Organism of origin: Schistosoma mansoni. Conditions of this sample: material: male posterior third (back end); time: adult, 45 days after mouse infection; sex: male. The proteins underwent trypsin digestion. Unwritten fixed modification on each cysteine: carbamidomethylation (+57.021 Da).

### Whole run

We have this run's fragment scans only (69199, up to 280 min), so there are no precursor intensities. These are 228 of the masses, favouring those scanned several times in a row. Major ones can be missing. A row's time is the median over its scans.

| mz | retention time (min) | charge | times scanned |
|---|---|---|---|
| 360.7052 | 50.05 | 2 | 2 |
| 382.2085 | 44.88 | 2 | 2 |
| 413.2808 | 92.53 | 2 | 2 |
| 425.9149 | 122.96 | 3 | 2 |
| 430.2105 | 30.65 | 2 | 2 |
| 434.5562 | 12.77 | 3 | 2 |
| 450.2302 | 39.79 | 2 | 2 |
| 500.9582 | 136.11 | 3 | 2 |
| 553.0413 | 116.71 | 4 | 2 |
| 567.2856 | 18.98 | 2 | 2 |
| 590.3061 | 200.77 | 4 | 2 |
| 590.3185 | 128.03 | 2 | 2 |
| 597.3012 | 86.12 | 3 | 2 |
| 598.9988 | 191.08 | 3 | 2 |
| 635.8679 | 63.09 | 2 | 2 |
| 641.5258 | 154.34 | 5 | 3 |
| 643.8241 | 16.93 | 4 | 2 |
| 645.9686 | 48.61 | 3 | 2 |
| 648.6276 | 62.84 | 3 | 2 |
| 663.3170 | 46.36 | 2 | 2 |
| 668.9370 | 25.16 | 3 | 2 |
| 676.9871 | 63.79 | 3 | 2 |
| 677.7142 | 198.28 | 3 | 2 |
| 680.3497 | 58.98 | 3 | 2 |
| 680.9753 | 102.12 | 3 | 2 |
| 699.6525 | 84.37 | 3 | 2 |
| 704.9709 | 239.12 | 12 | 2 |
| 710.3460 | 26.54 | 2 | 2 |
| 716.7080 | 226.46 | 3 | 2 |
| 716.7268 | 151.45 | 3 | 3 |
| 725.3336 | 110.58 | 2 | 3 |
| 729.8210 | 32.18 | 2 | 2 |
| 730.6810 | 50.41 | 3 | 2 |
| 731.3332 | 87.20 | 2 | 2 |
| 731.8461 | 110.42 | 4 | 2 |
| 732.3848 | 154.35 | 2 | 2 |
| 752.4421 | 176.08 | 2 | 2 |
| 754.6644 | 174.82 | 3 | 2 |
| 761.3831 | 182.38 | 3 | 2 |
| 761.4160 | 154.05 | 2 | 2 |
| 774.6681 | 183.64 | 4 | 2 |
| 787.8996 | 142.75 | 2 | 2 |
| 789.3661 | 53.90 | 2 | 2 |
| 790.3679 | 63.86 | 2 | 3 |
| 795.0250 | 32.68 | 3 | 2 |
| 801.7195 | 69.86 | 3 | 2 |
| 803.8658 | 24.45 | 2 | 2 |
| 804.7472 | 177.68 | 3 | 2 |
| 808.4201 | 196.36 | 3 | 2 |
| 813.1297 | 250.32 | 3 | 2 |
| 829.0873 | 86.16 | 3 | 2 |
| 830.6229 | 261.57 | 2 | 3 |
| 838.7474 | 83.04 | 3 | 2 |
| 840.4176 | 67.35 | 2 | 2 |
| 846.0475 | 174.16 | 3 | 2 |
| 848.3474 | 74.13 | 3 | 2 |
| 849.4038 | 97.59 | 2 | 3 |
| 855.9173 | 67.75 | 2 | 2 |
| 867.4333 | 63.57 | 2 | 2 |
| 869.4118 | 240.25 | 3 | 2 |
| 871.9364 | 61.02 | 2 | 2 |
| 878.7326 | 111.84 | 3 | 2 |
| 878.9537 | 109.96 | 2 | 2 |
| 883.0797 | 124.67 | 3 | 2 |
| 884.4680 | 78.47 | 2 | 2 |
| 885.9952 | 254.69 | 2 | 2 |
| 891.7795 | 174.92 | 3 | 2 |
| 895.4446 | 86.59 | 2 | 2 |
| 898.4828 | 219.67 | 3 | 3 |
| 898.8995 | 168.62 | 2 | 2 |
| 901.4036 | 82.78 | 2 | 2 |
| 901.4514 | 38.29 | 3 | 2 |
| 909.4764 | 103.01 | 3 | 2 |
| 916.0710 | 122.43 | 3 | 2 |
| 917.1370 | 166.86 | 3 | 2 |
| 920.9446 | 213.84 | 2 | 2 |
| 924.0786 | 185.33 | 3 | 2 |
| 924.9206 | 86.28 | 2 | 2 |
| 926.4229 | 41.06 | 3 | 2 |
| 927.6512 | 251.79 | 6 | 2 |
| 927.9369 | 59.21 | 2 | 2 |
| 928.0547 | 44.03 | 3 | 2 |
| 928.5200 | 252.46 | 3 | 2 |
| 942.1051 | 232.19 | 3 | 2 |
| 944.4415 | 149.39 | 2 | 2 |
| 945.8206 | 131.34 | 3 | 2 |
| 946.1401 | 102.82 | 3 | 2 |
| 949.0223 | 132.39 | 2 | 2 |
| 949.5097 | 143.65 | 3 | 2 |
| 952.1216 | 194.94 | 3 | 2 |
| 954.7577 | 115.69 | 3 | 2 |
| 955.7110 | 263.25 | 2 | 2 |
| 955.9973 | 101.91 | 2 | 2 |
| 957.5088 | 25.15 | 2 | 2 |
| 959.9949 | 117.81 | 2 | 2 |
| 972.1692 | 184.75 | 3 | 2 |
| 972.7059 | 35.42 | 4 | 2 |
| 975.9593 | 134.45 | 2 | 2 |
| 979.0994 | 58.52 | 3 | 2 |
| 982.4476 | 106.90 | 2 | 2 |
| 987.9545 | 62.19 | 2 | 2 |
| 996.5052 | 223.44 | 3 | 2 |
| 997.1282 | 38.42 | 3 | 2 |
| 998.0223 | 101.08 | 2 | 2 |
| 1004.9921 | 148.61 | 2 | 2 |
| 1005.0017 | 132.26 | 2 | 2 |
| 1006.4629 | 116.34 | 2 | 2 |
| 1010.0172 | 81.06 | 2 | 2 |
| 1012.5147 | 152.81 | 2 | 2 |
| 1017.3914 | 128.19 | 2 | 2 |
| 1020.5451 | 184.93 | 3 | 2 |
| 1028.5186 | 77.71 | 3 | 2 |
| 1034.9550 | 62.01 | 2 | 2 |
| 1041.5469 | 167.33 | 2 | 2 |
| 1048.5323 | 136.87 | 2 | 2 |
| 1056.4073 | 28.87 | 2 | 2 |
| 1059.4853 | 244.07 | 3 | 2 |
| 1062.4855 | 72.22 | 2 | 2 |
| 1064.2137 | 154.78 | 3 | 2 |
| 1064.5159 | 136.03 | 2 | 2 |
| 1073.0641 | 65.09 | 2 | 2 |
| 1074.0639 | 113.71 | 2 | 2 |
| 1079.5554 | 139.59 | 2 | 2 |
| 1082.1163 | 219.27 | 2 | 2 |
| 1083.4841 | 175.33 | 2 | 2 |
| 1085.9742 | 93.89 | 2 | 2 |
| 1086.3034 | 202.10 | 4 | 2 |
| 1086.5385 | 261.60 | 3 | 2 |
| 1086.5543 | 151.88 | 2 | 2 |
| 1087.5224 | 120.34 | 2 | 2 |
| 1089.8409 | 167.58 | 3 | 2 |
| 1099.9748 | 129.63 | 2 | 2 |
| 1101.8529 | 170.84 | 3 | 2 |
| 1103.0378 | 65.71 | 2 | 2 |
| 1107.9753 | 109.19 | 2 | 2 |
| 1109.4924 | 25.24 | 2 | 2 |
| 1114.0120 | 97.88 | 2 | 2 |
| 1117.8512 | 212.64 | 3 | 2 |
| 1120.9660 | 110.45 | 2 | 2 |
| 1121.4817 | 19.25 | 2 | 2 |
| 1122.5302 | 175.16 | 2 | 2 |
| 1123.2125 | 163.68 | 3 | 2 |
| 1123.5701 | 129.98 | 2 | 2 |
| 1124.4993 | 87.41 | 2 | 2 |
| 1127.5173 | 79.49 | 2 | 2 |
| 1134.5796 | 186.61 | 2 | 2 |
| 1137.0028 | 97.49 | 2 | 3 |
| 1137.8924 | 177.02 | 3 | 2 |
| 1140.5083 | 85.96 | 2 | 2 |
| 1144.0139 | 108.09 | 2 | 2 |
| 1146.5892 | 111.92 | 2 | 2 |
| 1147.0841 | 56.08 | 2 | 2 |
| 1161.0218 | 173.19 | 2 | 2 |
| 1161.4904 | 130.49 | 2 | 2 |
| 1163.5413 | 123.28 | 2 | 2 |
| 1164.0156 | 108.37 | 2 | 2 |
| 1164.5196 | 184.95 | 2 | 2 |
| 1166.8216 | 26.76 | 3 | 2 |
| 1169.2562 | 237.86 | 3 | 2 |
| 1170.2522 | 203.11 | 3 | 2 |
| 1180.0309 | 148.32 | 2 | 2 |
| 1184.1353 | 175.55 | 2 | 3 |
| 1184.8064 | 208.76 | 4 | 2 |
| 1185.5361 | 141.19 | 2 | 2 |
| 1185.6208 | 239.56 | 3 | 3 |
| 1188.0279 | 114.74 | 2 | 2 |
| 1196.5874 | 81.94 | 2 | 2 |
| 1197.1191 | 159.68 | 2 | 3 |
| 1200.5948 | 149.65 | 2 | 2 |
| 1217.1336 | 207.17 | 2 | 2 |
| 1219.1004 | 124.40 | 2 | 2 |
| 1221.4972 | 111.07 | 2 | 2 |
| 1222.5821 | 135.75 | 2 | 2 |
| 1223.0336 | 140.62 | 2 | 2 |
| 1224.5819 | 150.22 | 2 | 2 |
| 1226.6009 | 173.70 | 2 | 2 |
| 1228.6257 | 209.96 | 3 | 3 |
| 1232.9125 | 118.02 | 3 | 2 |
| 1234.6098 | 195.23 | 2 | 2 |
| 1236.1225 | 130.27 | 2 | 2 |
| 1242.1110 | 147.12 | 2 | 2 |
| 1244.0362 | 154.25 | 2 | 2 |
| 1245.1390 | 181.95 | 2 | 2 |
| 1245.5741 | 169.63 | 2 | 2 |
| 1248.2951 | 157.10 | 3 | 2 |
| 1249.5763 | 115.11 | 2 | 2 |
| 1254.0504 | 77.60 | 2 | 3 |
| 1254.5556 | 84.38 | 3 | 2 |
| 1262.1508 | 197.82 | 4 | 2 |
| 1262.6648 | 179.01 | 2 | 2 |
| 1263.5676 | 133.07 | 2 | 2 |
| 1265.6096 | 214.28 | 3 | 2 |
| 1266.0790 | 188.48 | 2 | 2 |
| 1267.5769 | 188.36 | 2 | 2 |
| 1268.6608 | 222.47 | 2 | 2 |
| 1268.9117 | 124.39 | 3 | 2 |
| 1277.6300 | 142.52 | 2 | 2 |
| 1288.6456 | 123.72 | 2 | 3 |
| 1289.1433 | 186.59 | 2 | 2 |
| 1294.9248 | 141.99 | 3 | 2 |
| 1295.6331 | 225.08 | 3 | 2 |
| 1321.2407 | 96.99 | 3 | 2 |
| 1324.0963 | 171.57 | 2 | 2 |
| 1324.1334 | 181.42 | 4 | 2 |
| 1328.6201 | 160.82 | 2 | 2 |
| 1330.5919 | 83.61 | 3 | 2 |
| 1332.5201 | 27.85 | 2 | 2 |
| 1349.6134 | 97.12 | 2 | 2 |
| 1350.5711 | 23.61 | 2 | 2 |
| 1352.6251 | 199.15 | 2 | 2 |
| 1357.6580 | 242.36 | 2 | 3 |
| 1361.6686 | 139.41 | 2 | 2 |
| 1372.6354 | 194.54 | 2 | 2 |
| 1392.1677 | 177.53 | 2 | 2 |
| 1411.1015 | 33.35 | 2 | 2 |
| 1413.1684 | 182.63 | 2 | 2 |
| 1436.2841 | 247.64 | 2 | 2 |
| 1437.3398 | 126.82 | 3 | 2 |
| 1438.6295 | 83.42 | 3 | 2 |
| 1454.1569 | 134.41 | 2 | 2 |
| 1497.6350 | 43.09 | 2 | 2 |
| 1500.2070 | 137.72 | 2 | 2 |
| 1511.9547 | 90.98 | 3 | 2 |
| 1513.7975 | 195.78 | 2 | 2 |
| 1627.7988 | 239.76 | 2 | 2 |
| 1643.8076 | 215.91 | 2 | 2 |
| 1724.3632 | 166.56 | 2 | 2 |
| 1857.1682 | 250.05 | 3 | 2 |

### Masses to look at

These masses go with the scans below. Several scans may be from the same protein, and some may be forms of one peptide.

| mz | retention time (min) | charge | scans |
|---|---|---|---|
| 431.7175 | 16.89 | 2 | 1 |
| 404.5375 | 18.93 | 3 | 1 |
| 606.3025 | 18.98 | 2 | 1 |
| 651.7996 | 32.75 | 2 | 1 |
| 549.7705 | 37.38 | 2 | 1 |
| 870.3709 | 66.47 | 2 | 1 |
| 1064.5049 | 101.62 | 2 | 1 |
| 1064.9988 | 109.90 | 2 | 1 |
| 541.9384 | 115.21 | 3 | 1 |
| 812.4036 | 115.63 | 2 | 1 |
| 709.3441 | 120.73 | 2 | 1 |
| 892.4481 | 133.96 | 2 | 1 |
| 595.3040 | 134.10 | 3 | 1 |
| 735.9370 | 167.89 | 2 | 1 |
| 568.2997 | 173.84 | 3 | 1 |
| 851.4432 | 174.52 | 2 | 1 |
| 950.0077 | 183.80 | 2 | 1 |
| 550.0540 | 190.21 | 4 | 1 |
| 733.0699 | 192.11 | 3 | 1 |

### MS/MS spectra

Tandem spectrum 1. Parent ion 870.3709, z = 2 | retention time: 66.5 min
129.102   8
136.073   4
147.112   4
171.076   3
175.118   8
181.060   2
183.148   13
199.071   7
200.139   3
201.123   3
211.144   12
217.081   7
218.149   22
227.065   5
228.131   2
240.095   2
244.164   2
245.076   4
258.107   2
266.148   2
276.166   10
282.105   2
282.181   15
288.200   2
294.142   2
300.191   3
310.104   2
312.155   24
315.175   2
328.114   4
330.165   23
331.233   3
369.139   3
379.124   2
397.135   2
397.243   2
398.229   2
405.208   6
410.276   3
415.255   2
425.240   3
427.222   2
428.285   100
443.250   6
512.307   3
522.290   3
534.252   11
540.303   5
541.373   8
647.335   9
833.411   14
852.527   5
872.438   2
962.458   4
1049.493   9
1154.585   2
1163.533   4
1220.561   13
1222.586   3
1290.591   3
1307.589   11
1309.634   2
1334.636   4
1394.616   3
First choice: EDTSSGNSEWIEETR
Match confidence: 99%
Peaks accounted for:
mz,ion
833.411,y6
1220.561,y10
1307.589,y11
534.252,y4
276.166,y2
1049.493,y8
647.335,y5
175.118,y1
217.081,a2
405.208,y3
227.065,b2-H2O
245.076,b2
1163.533,y9
962.458,y7
328.114,b3-H2O
1394.616,y12

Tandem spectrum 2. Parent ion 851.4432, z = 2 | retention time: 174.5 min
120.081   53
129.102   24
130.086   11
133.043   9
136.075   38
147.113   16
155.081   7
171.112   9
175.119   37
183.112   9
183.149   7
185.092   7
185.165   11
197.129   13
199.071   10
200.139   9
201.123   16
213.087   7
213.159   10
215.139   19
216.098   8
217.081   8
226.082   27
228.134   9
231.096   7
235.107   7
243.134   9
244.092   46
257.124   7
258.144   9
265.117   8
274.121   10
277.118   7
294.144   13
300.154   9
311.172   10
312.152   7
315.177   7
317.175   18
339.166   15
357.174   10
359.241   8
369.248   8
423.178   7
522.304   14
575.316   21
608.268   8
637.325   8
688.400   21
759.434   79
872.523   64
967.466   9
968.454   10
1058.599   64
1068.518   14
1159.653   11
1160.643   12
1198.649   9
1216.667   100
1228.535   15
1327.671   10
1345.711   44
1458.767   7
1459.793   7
First choice: ENLEGTWIALSEIAR
Match confidence: 99%
Peaks accounted for:
mz,ion
1216.667,y11
759.434,y7
1058.599,y9
872.523,y8
244.092,b2
1345.711,y12
175.119,y1
226.082,b2-H2O
688.400,y6
575.316,y5
215.139,LE-CO internal
201.123,LS internal
339.166,b3-H2O
1159.653,y10
357.174,b3
199.071,SE-H2O internal
228.134,NL internal
243.134,LE internal
200.139,NL-CO internal
183.112,LS-H2O internal
300.154,LEG internal
1198.649,y11-H2O
217.081,SE internal
359.241,y3
216.098,a2

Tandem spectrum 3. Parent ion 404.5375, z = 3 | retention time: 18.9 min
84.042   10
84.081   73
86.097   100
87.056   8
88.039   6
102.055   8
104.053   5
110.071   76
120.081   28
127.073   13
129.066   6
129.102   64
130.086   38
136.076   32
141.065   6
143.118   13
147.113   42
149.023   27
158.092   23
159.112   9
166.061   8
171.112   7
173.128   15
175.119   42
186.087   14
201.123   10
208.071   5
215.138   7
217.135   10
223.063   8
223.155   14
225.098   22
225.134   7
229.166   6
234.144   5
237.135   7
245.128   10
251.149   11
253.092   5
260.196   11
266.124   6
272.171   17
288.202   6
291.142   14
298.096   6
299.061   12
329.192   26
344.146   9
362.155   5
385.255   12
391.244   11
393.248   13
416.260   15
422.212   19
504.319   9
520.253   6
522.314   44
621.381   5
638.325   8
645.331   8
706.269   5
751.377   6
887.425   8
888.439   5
First choice: VSHHCSPFLK
Match confidence: 99%
Peaks accounted for:
mz,ion
86.097,imm. L/I
110.071,imm. H
84.081,imm. K-NH3
129.102,y1-H2O
147.113,y1
130.086,y1-NH3
120.081,imm. F
260.196,y2
504.319,y4
344.146,SHH-H2O internal
159.112,a2
751.377,y6
888.439,y7
362.155,SHH internal
Likely interfering peptide: NAVHIPR (2+, m/z 403.73): y1 175.119, b2 186.087, y2 272.171, y3 385.255, b4 422.212, y4 522.314, y5 621.381

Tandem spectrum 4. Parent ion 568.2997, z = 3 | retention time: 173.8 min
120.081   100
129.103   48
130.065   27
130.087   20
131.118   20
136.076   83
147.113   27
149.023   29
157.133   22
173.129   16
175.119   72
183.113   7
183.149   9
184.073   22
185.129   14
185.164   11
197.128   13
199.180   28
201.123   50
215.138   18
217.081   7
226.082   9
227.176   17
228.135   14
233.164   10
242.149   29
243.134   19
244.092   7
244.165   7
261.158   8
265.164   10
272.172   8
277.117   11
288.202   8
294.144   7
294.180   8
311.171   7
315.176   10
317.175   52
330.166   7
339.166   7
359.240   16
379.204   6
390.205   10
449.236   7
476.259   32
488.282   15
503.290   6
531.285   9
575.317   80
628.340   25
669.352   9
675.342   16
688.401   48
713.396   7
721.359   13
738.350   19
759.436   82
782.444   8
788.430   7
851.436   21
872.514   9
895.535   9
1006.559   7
First choice: ENLEGTWIALSEIAR at M+1
Match confidence: 99%
Peaks accounted for:
mz,ion
759.436,y7
575.317,y5
175.119,y1
688.401,y6
359.240,y3
488.282,y4
226.082,b2-H2O
872.514,y8
339.166,b3-H2O
244.092,b2
330.166,LSE internal

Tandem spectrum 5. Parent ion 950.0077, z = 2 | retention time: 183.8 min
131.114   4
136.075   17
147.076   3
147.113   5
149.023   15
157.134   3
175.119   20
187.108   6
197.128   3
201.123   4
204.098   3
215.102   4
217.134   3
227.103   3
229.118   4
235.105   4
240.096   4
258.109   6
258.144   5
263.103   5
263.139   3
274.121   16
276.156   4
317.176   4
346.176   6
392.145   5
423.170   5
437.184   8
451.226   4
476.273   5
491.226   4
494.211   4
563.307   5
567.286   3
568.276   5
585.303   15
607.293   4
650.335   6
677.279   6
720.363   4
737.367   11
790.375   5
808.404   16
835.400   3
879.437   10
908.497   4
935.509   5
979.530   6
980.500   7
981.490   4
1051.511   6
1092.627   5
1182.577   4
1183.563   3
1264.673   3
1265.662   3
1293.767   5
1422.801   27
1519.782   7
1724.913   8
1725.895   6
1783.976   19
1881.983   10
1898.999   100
First choice: DVFDEAILAALRPPTDR
Match confidence: 90%
Peaks accounted for:
mz,ion
1898.999,precursor
1422.801,y13
175.119,y1
1783.976,y16
585.303,y5
1724.913,b16
677.279,b6
979.530,y9-NH3
187.108,a2
790.375,b7
392.145,FDE internal
1293.767,y12
1092.627,y10-NH3
568.276,y5-NH3
215.102,b2
908.497,y8-NH3
567.286,y5-H2O

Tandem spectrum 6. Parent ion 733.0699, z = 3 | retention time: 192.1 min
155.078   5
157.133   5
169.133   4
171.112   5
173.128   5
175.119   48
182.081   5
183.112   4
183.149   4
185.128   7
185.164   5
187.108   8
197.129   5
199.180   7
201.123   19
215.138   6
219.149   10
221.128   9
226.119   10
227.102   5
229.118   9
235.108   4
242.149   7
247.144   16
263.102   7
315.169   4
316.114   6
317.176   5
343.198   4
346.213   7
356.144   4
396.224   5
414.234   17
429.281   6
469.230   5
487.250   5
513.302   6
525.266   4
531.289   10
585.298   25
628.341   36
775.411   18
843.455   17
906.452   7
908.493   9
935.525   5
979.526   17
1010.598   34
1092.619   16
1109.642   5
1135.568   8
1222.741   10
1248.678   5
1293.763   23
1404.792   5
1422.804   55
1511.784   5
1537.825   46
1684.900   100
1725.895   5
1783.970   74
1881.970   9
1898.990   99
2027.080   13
Compared with scan 5, the neutral mass is about 298.19 Da heavier. Recurring here: scan 5's y1, y5, y12, y13 and y16. Moved by the same mass: that scan's b2 to 513.302 (b5 here).
First choice: GLKDVFDEAILAALRPPTDR
Match confidence: 99%
Peaks accounted for:
mz,ion
1684.900,y15
1898.990,y17
1783.970,y16
1422.804,y13
175.119,y1
1537.825,y14
585.298,y5
1293.763,y12
414.234,b4
979.526,y9-NH3
1092.619,y10-NH3
247.144,VF internal
2027.080,y18
219.149,VF-CO internal
908.493,y8-NH3
1881.970,y17-NH3
263.102,FD internal
185.128,AI internal
513.302,b5
316.114,DEA internal
396.224,b4-H2O
1404.792,y13-H2O
1109.642,y10
157.133,AI-CO internal
171.112,b2
235.108,FD-CO internal
343.198,KDV internal

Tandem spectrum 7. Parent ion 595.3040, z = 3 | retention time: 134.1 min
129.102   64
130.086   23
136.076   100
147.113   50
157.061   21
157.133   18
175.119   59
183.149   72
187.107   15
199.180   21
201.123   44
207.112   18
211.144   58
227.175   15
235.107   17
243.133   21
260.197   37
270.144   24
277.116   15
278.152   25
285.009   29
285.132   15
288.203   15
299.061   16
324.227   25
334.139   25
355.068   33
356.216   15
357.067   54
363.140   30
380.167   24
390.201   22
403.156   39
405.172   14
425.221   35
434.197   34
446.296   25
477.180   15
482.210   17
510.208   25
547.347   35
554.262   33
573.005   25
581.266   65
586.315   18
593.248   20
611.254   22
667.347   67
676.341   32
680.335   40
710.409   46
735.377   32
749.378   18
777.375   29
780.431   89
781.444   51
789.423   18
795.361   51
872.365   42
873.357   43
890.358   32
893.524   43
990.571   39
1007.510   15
First choice: ISGDKFELVDVFSGDR
Match confidence: 90%
Peaks accounted for:
mz,ion
581.266,y5
175.119,y1
795.361,y7
201.123,b2
680.335,y6
434.197,y4
777.375,b7
749.378,a7
1007.510,y9
Likely interfering peptide: QNHFTFDIAYTSVLK (3+, m/z 595.31): y1 147.113, y2 260.197, b3 380.167, y4 446.296, y5 547.347, y6 710.409, y7 781.444

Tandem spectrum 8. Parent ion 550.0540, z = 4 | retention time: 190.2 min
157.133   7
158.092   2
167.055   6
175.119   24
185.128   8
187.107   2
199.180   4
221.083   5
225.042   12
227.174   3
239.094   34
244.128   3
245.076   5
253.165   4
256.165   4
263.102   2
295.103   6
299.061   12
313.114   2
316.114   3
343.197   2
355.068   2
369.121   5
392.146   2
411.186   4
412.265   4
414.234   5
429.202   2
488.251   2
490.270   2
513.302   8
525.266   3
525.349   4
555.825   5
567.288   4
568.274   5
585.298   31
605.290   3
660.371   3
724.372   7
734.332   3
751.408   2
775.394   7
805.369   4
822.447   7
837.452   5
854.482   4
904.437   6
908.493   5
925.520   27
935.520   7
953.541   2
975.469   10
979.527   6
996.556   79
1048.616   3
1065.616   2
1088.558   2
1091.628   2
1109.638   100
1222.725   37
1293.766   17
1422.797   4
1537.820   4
Same neutral mass as scan 6, at another charge, but 2 min earlier. The peaks in common include that scan's b4, b5, y1, y5, y10, y12, y13 and y14.
First choice: GLKDVFDEAILAALRPPTDR
Match confidence: 99%
Peaks accounted for:
mz,ion
1109.638,y10
996.556,y9
1222.725,y11
585.298,y5
925.520,y8
175.119,y1
1293.766,y12
975.469,b9
513.302,b5
185.128,AI internal
157.133,AI-CO internal
775.394,b7
724.372,y6-NH3
979.527,y9-NH3
904.437,b8
414.234,b4
837.452,y7-NH3
908.493,y8-NH3
568.274,y5-NH3
245.076,DE internal
199.180,IL-CO internal
854.482,y7
412.265,AALR internal
256.165,LAA internal
567.288,y5-H2O
1537.820,y14
411.186,PPTD internal
1422.797,y13
660.371,b6
227.174,IL internal
316.114,DEA internal
244.128,KD internal
490.270,y9-NH3++
1088.558,b10
488.251,y4
263.102,FD internal
1091.628,y10-H2O
158.092,y1-NH3
392.146,FDE internal
343.197,KDV internal

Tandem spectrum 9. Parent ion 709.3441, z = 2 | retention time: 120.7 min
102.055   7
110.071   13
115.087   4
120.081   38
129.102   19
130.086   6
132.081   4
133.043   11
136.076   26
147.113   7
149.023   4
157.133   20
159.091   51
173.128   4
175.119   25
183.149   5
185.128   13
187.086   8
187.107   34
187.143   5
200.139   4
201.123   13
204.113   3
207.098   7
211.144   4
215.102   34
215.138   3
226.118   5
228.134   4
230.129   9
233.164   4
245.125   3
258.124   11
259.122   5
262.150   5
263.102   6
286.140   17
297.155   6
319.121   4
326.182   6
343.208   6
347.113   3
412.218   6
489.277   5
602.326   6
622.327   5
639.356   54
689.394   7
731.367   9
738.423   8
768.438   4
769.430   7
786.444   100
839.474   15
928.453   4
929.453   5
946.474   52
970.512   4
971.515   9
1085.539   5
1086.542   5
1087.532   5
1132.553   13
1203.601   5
First choice: DVAWCPSLNISR
Match confidence: 90%
Peaks accounted for:
mz,ion
786.444,y7
946.474,y8
159.091,imm. W
215.102,b2
187.107,a2
175.119,y1
286.140,b3
201.123,SL internal
1132.553,y9
258.124,AW internal
133.043,imm. C(cam)
230.129,AW-CO internal
689.394,y6
412.218,PSLN internal
929.453,y8-NH3
489.277,y4
1203.601,y10
262.150,y2
768.438,y7-H2O
200.139,LN-CO internal
228.134,LN internal
173.128,SL-CO internal
245.125,y2-NH3
Likely interfering peptide: ALFDMTVPQAPAR (2+, m/z 708.87): b2 185.128, y3 343.208, y6 639.356, y7 738.423, y8 839.474, y9 970.512, y10 1085.539

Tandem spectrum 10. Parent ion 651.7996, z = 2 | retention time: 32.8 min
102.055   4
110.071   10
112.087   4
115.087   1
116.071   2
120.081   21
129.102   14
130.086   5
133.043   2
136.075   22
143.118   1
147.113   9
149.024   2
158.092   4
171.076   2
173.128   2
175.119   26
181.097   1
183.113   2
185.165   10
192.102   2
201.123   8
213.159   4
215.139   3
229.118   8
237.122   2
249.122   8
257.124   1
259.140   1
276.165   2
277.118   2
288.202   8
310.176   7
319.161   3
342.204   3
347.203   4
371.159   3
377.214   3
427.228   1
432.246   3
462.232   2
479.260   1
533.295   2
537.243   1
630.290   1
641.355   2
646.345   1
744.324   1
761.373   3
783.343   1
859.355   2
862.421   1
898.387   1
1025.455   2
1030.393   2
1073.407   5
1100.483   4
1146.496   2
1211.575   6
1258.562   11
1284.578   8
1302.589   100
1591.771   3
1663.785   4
First choice: unidentified

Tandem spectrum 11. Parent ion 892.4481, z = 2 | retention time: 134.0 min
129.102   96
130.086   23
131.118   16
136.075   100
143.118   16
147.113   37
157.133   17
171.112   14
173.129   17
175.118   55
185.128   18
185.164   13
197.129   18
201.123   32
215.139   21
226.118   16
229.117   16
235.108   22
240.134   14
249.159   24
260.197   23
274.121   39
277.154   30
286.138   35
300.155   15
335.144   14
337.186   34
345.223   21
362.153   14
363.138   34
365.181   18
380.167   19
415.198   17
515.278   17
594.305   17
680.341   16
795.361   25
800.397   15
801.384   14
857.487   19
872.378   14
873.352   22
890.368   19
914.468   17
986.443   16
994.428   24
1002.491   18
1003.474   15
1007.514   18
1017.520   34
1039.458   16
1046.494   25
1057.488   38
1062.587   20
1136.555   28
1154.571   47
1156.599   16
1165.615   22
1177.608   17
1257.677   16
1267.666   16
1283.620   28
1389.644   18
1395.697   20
The same neutral mass as scan 7, in a different charge state and at about the same time. Shared peaks include scan 7's b2, y1, y6, y7 and y9.
First choice: ISGDKFELVDVFSGDR
Match confidence: 90%
Peaks accounted for:
mz,ion
175.118,y1
201.123,b2
1283.620,y11
1136.555,y10
795.361,y7
1007.514,y9
173.129,a2
680.341,y6
240.134,b3-H2O

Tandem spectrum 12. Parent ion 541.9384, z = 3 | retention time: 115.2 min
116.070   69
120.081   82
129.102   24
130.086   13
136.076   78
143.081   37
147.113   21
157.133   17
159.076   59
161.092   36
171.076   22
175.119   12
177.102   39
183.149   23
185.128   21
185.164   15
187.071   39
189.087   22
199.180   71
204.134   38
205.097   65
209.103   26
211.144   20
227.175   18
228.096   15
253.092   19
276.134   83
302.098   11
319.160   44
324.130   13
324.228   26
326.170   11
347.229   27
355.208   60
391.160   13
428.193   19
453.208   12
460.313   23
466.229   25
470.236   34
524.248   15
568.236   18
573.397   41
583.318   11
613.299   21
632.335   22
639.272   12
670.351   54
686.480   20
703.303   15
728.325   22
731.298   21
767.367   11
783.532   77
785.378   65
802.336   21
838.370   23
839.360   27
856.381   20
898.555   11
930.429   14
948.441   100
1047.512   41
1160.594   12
First choice: STGFALVYDSLDHAK
Match confidence: 99%
Peaks accounted for:
mz,ion
948.441,y8
276.134,GFA internal
120.081,imm. F
136.076,imm. Y
785.378,y7
355.208,y3
670.351,y6
1047.512,y9
161.092,a2
470.236,y4
129.102,y1-H2O
171.076,b2-H2O
189.087,b2
147.113,y1
228.096,b3-H2O
930.429,y8-H2O
324.130,DHA internal
130.086,y1-NH3
453.208,y4-NH3
1160.594,y10
767.367,y7-H2O
583.318,y5

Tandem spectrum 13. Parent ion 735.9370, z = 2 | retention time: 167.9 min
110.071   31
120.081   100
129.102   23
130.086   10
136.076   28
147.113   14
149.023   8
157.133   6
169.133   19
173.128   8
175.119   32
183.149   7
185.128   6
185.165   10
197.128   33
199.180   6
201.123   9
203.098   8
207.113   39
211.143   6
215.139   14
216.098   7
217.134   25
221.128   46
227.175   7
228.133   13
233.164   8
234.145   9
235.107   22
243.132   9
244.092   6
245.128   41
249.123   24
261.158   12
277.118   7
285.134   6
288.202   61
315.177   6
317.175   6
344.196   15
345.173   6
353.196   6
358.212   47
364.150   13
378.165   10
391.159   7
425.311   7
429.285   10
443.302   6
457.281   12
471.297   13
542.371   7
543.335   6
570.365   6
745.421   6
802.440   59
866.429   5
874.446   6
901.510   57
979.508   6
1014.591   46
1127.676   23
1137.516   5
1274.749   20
First choice: VPFLLVGTQIDLR
Match confidence: 99%
Peaks accounted for:
mz,ion
120.081,imm. F
288.202,y2
802.440,y7
901.510,y8
358.212,PFL internal
1014.591,y9
245.128,PF internal
197.128,b2
175.119,y1
217.134,PF-CO internal
1127.676,y10
1274.749,y11
169.133,a2
344.196,b3
471.297,PFLL internal
457.281,b4
261.158,FL internal
429.285,a4
233.164,FL-CO internal
542.371,a5
227.175,LL internal
199.180,LL-CO internal
745.421,y6
570.365,b5

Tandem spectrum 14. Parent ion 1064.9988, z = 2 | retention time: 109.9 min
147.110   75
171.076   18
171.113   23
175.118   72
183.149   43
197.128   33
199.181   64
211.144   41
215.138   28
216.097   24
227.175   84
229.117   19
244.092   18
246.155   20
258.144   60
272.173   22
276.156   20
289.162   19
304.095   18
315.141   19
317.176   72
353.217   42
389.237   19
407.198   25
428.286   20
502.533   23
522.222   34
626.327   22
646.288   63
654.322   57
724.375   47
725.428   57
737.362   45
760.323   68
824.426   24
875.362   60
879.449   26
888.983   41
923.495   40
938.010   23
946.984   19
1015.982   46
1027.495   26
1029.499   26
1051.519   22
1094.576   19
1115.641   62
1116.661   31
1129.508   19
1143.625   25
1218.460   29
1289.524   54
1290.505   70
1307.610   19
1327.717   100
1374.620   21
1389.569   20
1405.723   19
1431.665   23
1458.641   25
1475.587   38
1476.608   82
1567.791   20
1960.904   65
First choice: LIIWQSVANNDN(deam)NNNENR
Match confidence: 65%
Close rivals: LIIWQSVANNDNN(deam)NNENR, probability 35%
Peaks accounted for (best match):
mz,ion
227.175,b2
175.118,y1
760.323,y6
199.181,a2
646.288,y5
258.144,SVA internal
875.362,y7
1289.524,y11
1475.587,y13
1218.460,y10
289.162,y2

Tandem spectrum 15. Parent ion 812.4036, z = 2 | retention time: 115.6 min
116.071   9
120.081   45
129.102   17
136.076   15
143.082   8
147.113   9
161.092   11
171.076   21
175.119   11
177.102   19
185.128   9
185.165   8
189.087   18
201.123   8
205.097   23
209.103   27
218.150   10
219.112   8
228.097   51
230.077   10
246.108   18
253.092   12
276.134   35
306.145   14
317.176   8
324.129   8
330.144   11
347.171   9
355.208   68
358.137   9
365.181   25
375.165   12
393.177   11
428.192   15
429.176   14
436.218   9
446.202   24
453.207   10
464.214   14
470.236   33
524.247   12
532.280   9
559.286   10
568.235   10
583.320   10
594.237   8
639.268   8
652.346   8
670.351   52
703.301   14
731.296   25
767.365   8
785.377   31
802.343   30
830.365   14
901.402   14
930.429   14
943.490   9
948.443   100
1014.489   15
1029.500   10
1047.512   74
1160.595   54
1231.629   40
The same neutral mass as scan 12, at another charge and at about the same time. Recurring here: scan 12's y3, y4, y5, y6, y7, y8, y9 and y10.
First choice: STGFALVYDSLDHAK
Match confidence: 99%
Peaks accounted for:
mz,ion
948.443,y8
1047.512,y9
355.208,y3
1160.595,y10
670.351,y6
228.097,b3-H2O
120.081,imm. F
1231.629,y11
276.134,GFA internal
470.236,y4
785.377,y7
209.103,HA internal
365.181,a4
446.202,b5-H2O
205.097,GF internal
171.076,b2-H2O
177.102,GF-CO internal
246.108,b3
189.087,b2
129.102,y1-H2O
136.076,imm. Y
464.214,b5
930.429,y8-H2O
306.145,TGF internal
253.092,DH internal
375.165,b4-H2O
161.092,a2
393.177,b4
218.150,y2
453.207,y4-NH3
559.286,b6-H2O
583.320,y5
1029.500,y9-H2O
436.218,a5
185.128,AL internal
147.113,y1
219.112,FA internal
652.346,y6-H2O
324.129,DHA internal
201.123,y2-NH3
767.365,y7-H2O

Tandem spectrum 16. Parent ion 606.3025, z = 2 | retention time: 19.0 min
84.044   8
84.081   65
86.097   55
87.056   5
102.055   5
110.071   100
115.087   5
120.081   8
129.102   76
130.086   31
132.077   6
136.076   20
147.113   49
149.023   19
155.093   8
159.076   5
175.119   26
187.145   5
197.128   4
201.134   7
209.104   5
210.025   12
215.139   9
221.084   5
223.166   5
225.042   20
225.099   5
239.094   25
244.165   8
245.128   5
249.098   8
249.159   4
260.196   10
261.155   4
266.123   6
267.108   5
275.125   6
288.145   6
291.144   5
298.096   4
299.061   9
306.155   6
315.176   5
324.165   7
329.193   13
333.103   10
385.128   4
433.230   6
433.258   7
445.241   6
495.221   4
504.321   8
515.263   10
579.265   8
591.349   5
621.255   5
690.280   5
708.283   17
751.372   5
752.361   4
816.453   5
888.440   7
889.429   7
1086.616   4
Same neutral mass as scan 3, at another charge and at about the same time. Recurring here: scan 3's y1, y2, y4, y6 and y7.
First choice: VSHHCSPFLK
Match confidence: 99%
Peaks accounted for:
mz,ion
110.071,imm. H
129.102,y1-H2O
84.081,imm. K-NH3
86.097,imm. L/I
147.113,y1
130.086,y1-NH3
708.283,b6
260.196,y2
120.081,imm. F
504.321,y4
324.165,b3
888.440,y7
445.241,SPFL internal
306.155,b3-H2O
751.372,y6
690.280,b6-H2O
621.255,b5
591.349,y5
385.128,HCS internal

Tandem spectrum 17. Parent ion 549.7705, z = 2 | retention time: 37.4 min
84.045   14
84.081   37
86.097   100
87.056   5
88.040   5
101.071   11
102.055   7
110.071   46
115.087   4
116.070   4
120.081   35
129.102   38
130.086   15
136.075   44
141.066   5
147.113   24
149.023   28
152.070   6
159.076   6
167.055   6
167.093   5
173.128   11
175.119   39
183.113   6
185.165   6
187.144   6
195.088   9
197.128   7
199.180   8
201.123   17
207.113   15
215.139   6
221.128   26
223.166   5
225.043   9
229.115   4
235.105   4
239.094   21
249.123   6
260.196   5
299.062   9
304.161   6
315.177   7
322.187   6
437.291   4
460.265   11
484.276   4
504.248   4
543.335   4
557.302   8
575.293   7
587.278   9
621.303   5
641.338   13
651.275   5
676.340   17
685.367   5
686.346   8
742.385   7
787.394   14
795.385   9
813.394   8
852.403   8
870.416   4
First choice: LDGHTDWVR
Match confidence: 99%
Peaks accounted for:
mz,ion
86.097,imm. L/I
110.071,imm. H
175.119,y1
201.123,a2
676.340,y5
460.265,y3
795.385,y6-H2O
813.394,y6
852.403,y7-H2O
575.293,y4
88.040,imm. D
870.416,y7
229.115,b2

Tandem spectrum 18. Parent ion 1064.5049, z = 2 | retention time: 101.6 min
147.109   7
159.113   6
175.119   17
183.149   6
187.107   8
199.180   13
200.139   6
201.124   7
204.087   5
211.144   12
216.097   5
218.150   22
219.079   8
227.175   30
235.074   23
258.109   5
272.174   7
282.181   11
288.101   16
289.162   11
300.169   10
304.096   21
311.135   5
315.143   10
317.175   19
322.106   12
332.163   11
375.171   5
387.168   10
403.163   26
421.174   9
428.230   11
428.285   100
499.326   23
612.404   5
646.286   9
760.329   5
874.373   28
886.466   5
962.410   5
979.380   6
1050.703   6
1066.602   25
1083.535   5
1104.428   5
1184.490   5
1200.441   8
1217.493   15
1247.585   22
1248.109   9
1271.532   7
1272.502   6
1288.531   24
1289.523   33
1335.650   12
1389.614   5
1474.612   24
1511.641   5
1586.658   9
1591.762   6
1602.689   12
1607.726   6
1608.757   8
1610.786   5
First choice: LIIWQSVANNDNNNNENR
Match confidence: 90%
Close rivals: SM(ox)SVVSNASCTTNCLAPLAK at M+1, probability 5%
Peaks accounted for (best match):
mz,ion
227.175,b2
874.373,y7
1474.612,y13
1288.531,y11
175.119,y1
1217.493,y10
199.180,a2
1602.689,y14
289.162,y2
428.230,IWQ internal
646.286,y5
1200.441,y10-NH3
760.329,y6

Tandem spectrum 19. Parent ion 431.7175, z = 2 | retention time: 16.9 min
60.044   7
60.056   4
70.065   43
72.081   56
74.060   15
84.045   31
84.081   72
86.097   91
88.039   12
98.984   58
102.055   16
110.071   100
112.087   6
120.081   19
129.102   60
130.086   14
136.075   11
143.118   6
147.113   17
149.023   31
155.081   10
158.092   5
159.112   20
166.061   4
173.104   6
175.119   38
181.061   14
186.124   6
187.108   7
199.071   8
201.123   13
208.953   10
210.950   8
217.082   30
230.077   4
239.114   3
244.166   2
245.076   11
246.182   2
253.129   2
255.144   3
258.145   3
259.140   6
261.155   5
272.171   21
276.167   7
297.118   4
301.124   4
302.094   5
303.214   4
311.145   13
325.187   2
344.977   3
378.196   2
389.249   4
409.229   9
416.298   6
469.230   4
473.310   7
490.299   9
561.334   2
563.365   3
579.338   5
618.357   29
First choice: DEGATITR
Match confidence: 99%
Peaks accounted for:
mz,ion
86.097,imm. L/I
175.119,y1
84.045,imm. E-H2O
217.082,a2
618.357,y6
102.055,imm. E
74.060,imm. T
88.039,a1
245.076,b2
490.299,y4
276.167,y2
259.140,y2-NH3
112.087,imm. R-NH3
158.092,y1-NH3
302.094,b3
389.249,y3
561.334,y5

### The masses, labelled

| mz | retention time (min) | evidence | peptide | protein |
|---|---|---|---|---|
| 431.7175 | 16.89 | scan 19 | DEGATITR | Cell polarity protein (G4VC76) |
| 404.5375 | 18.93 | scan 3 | VSHHCSPFLK | UCR_hinge domain-containing protein (G4VT15) |
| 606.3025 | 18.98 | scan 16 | VSHHCSPFLK | UCR_hinge domain-containing protein (G4VT15) |
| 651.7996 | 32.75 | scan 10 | unknown | - |
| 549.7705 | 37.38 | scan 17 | LDGHTDWVR | Protein SEC13 homolog (A0A5K4F2P8) |
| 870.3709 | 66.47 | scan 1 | EDTSSGNSEWIEETR | Protein SEC13 homolog (A0A5K4F2P8) |
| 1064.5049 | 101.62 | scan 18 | LIIWQSVANNDNNNNENR | Protein SEC13 homolog (A0A5K4F2P8) |
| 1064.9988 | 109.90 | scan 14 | LIIWQSVANNDN(deam)NNNENR (site uncertain) | Protein SEC13 homolog (A0A5K4F2P8) |
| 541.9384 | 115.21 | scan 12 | STGFALVYDSLDHAK | 40S ribosomal protein S24 (G4VLN8) |
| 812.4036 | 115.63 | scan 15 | STGFALVYDSLDHAK | 40S ribosomal protein S24 (G4VLN8) |
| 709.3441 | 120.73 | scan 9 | DVAWCPSLNISR | Protein SEC13 homolog (A0A5K4F2P8) |
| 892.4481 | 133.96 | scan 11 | ISGDKFELVDVFSGDR | NAGAL |
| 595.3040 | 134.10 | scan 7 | ISGDKFELVDVFSGDR | NAGAL |
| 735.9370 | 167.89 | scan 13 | VPFLLVGTQIDLR | Cell polarity protein (G4VC76) |
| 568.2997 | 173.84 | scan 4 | ENLEGTWIALSEIAR at M+1 | Protein SEC13 homolog (A0A5K4F2P8) |
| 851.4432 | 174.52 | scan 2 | ENLEGTWIALSEIAR | Protein SEC13 homolog (A0A5K4F2P8) |
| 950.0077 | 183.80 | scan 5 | DVFDEAILAALRPPTDR | Cell polarity protein (G4VC76) |
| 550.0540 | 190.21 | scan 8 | GLKDVFDEAILAALRPPTDR | Cell polarity protein (G4VC76) |
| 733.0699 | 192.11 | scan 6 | GLKDVFDEAILAALRPPTDR | Cell polarity protein (G4VC76) |

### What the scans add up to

- Scans 1, 2, 4, 9, 14, 17 and 18: 5 peptides of Protein SEC13 homolog (A0A5K4F2P8). These scans cover residues 202-237, 249-266 and 342-356 of its 384 residues.
- Scans 5, 6, 8, 13 and 19: 4 peptides of Cell polarity protein (G4VC76). These scans cover residues 112-132 and 168-187 of its 195 residues.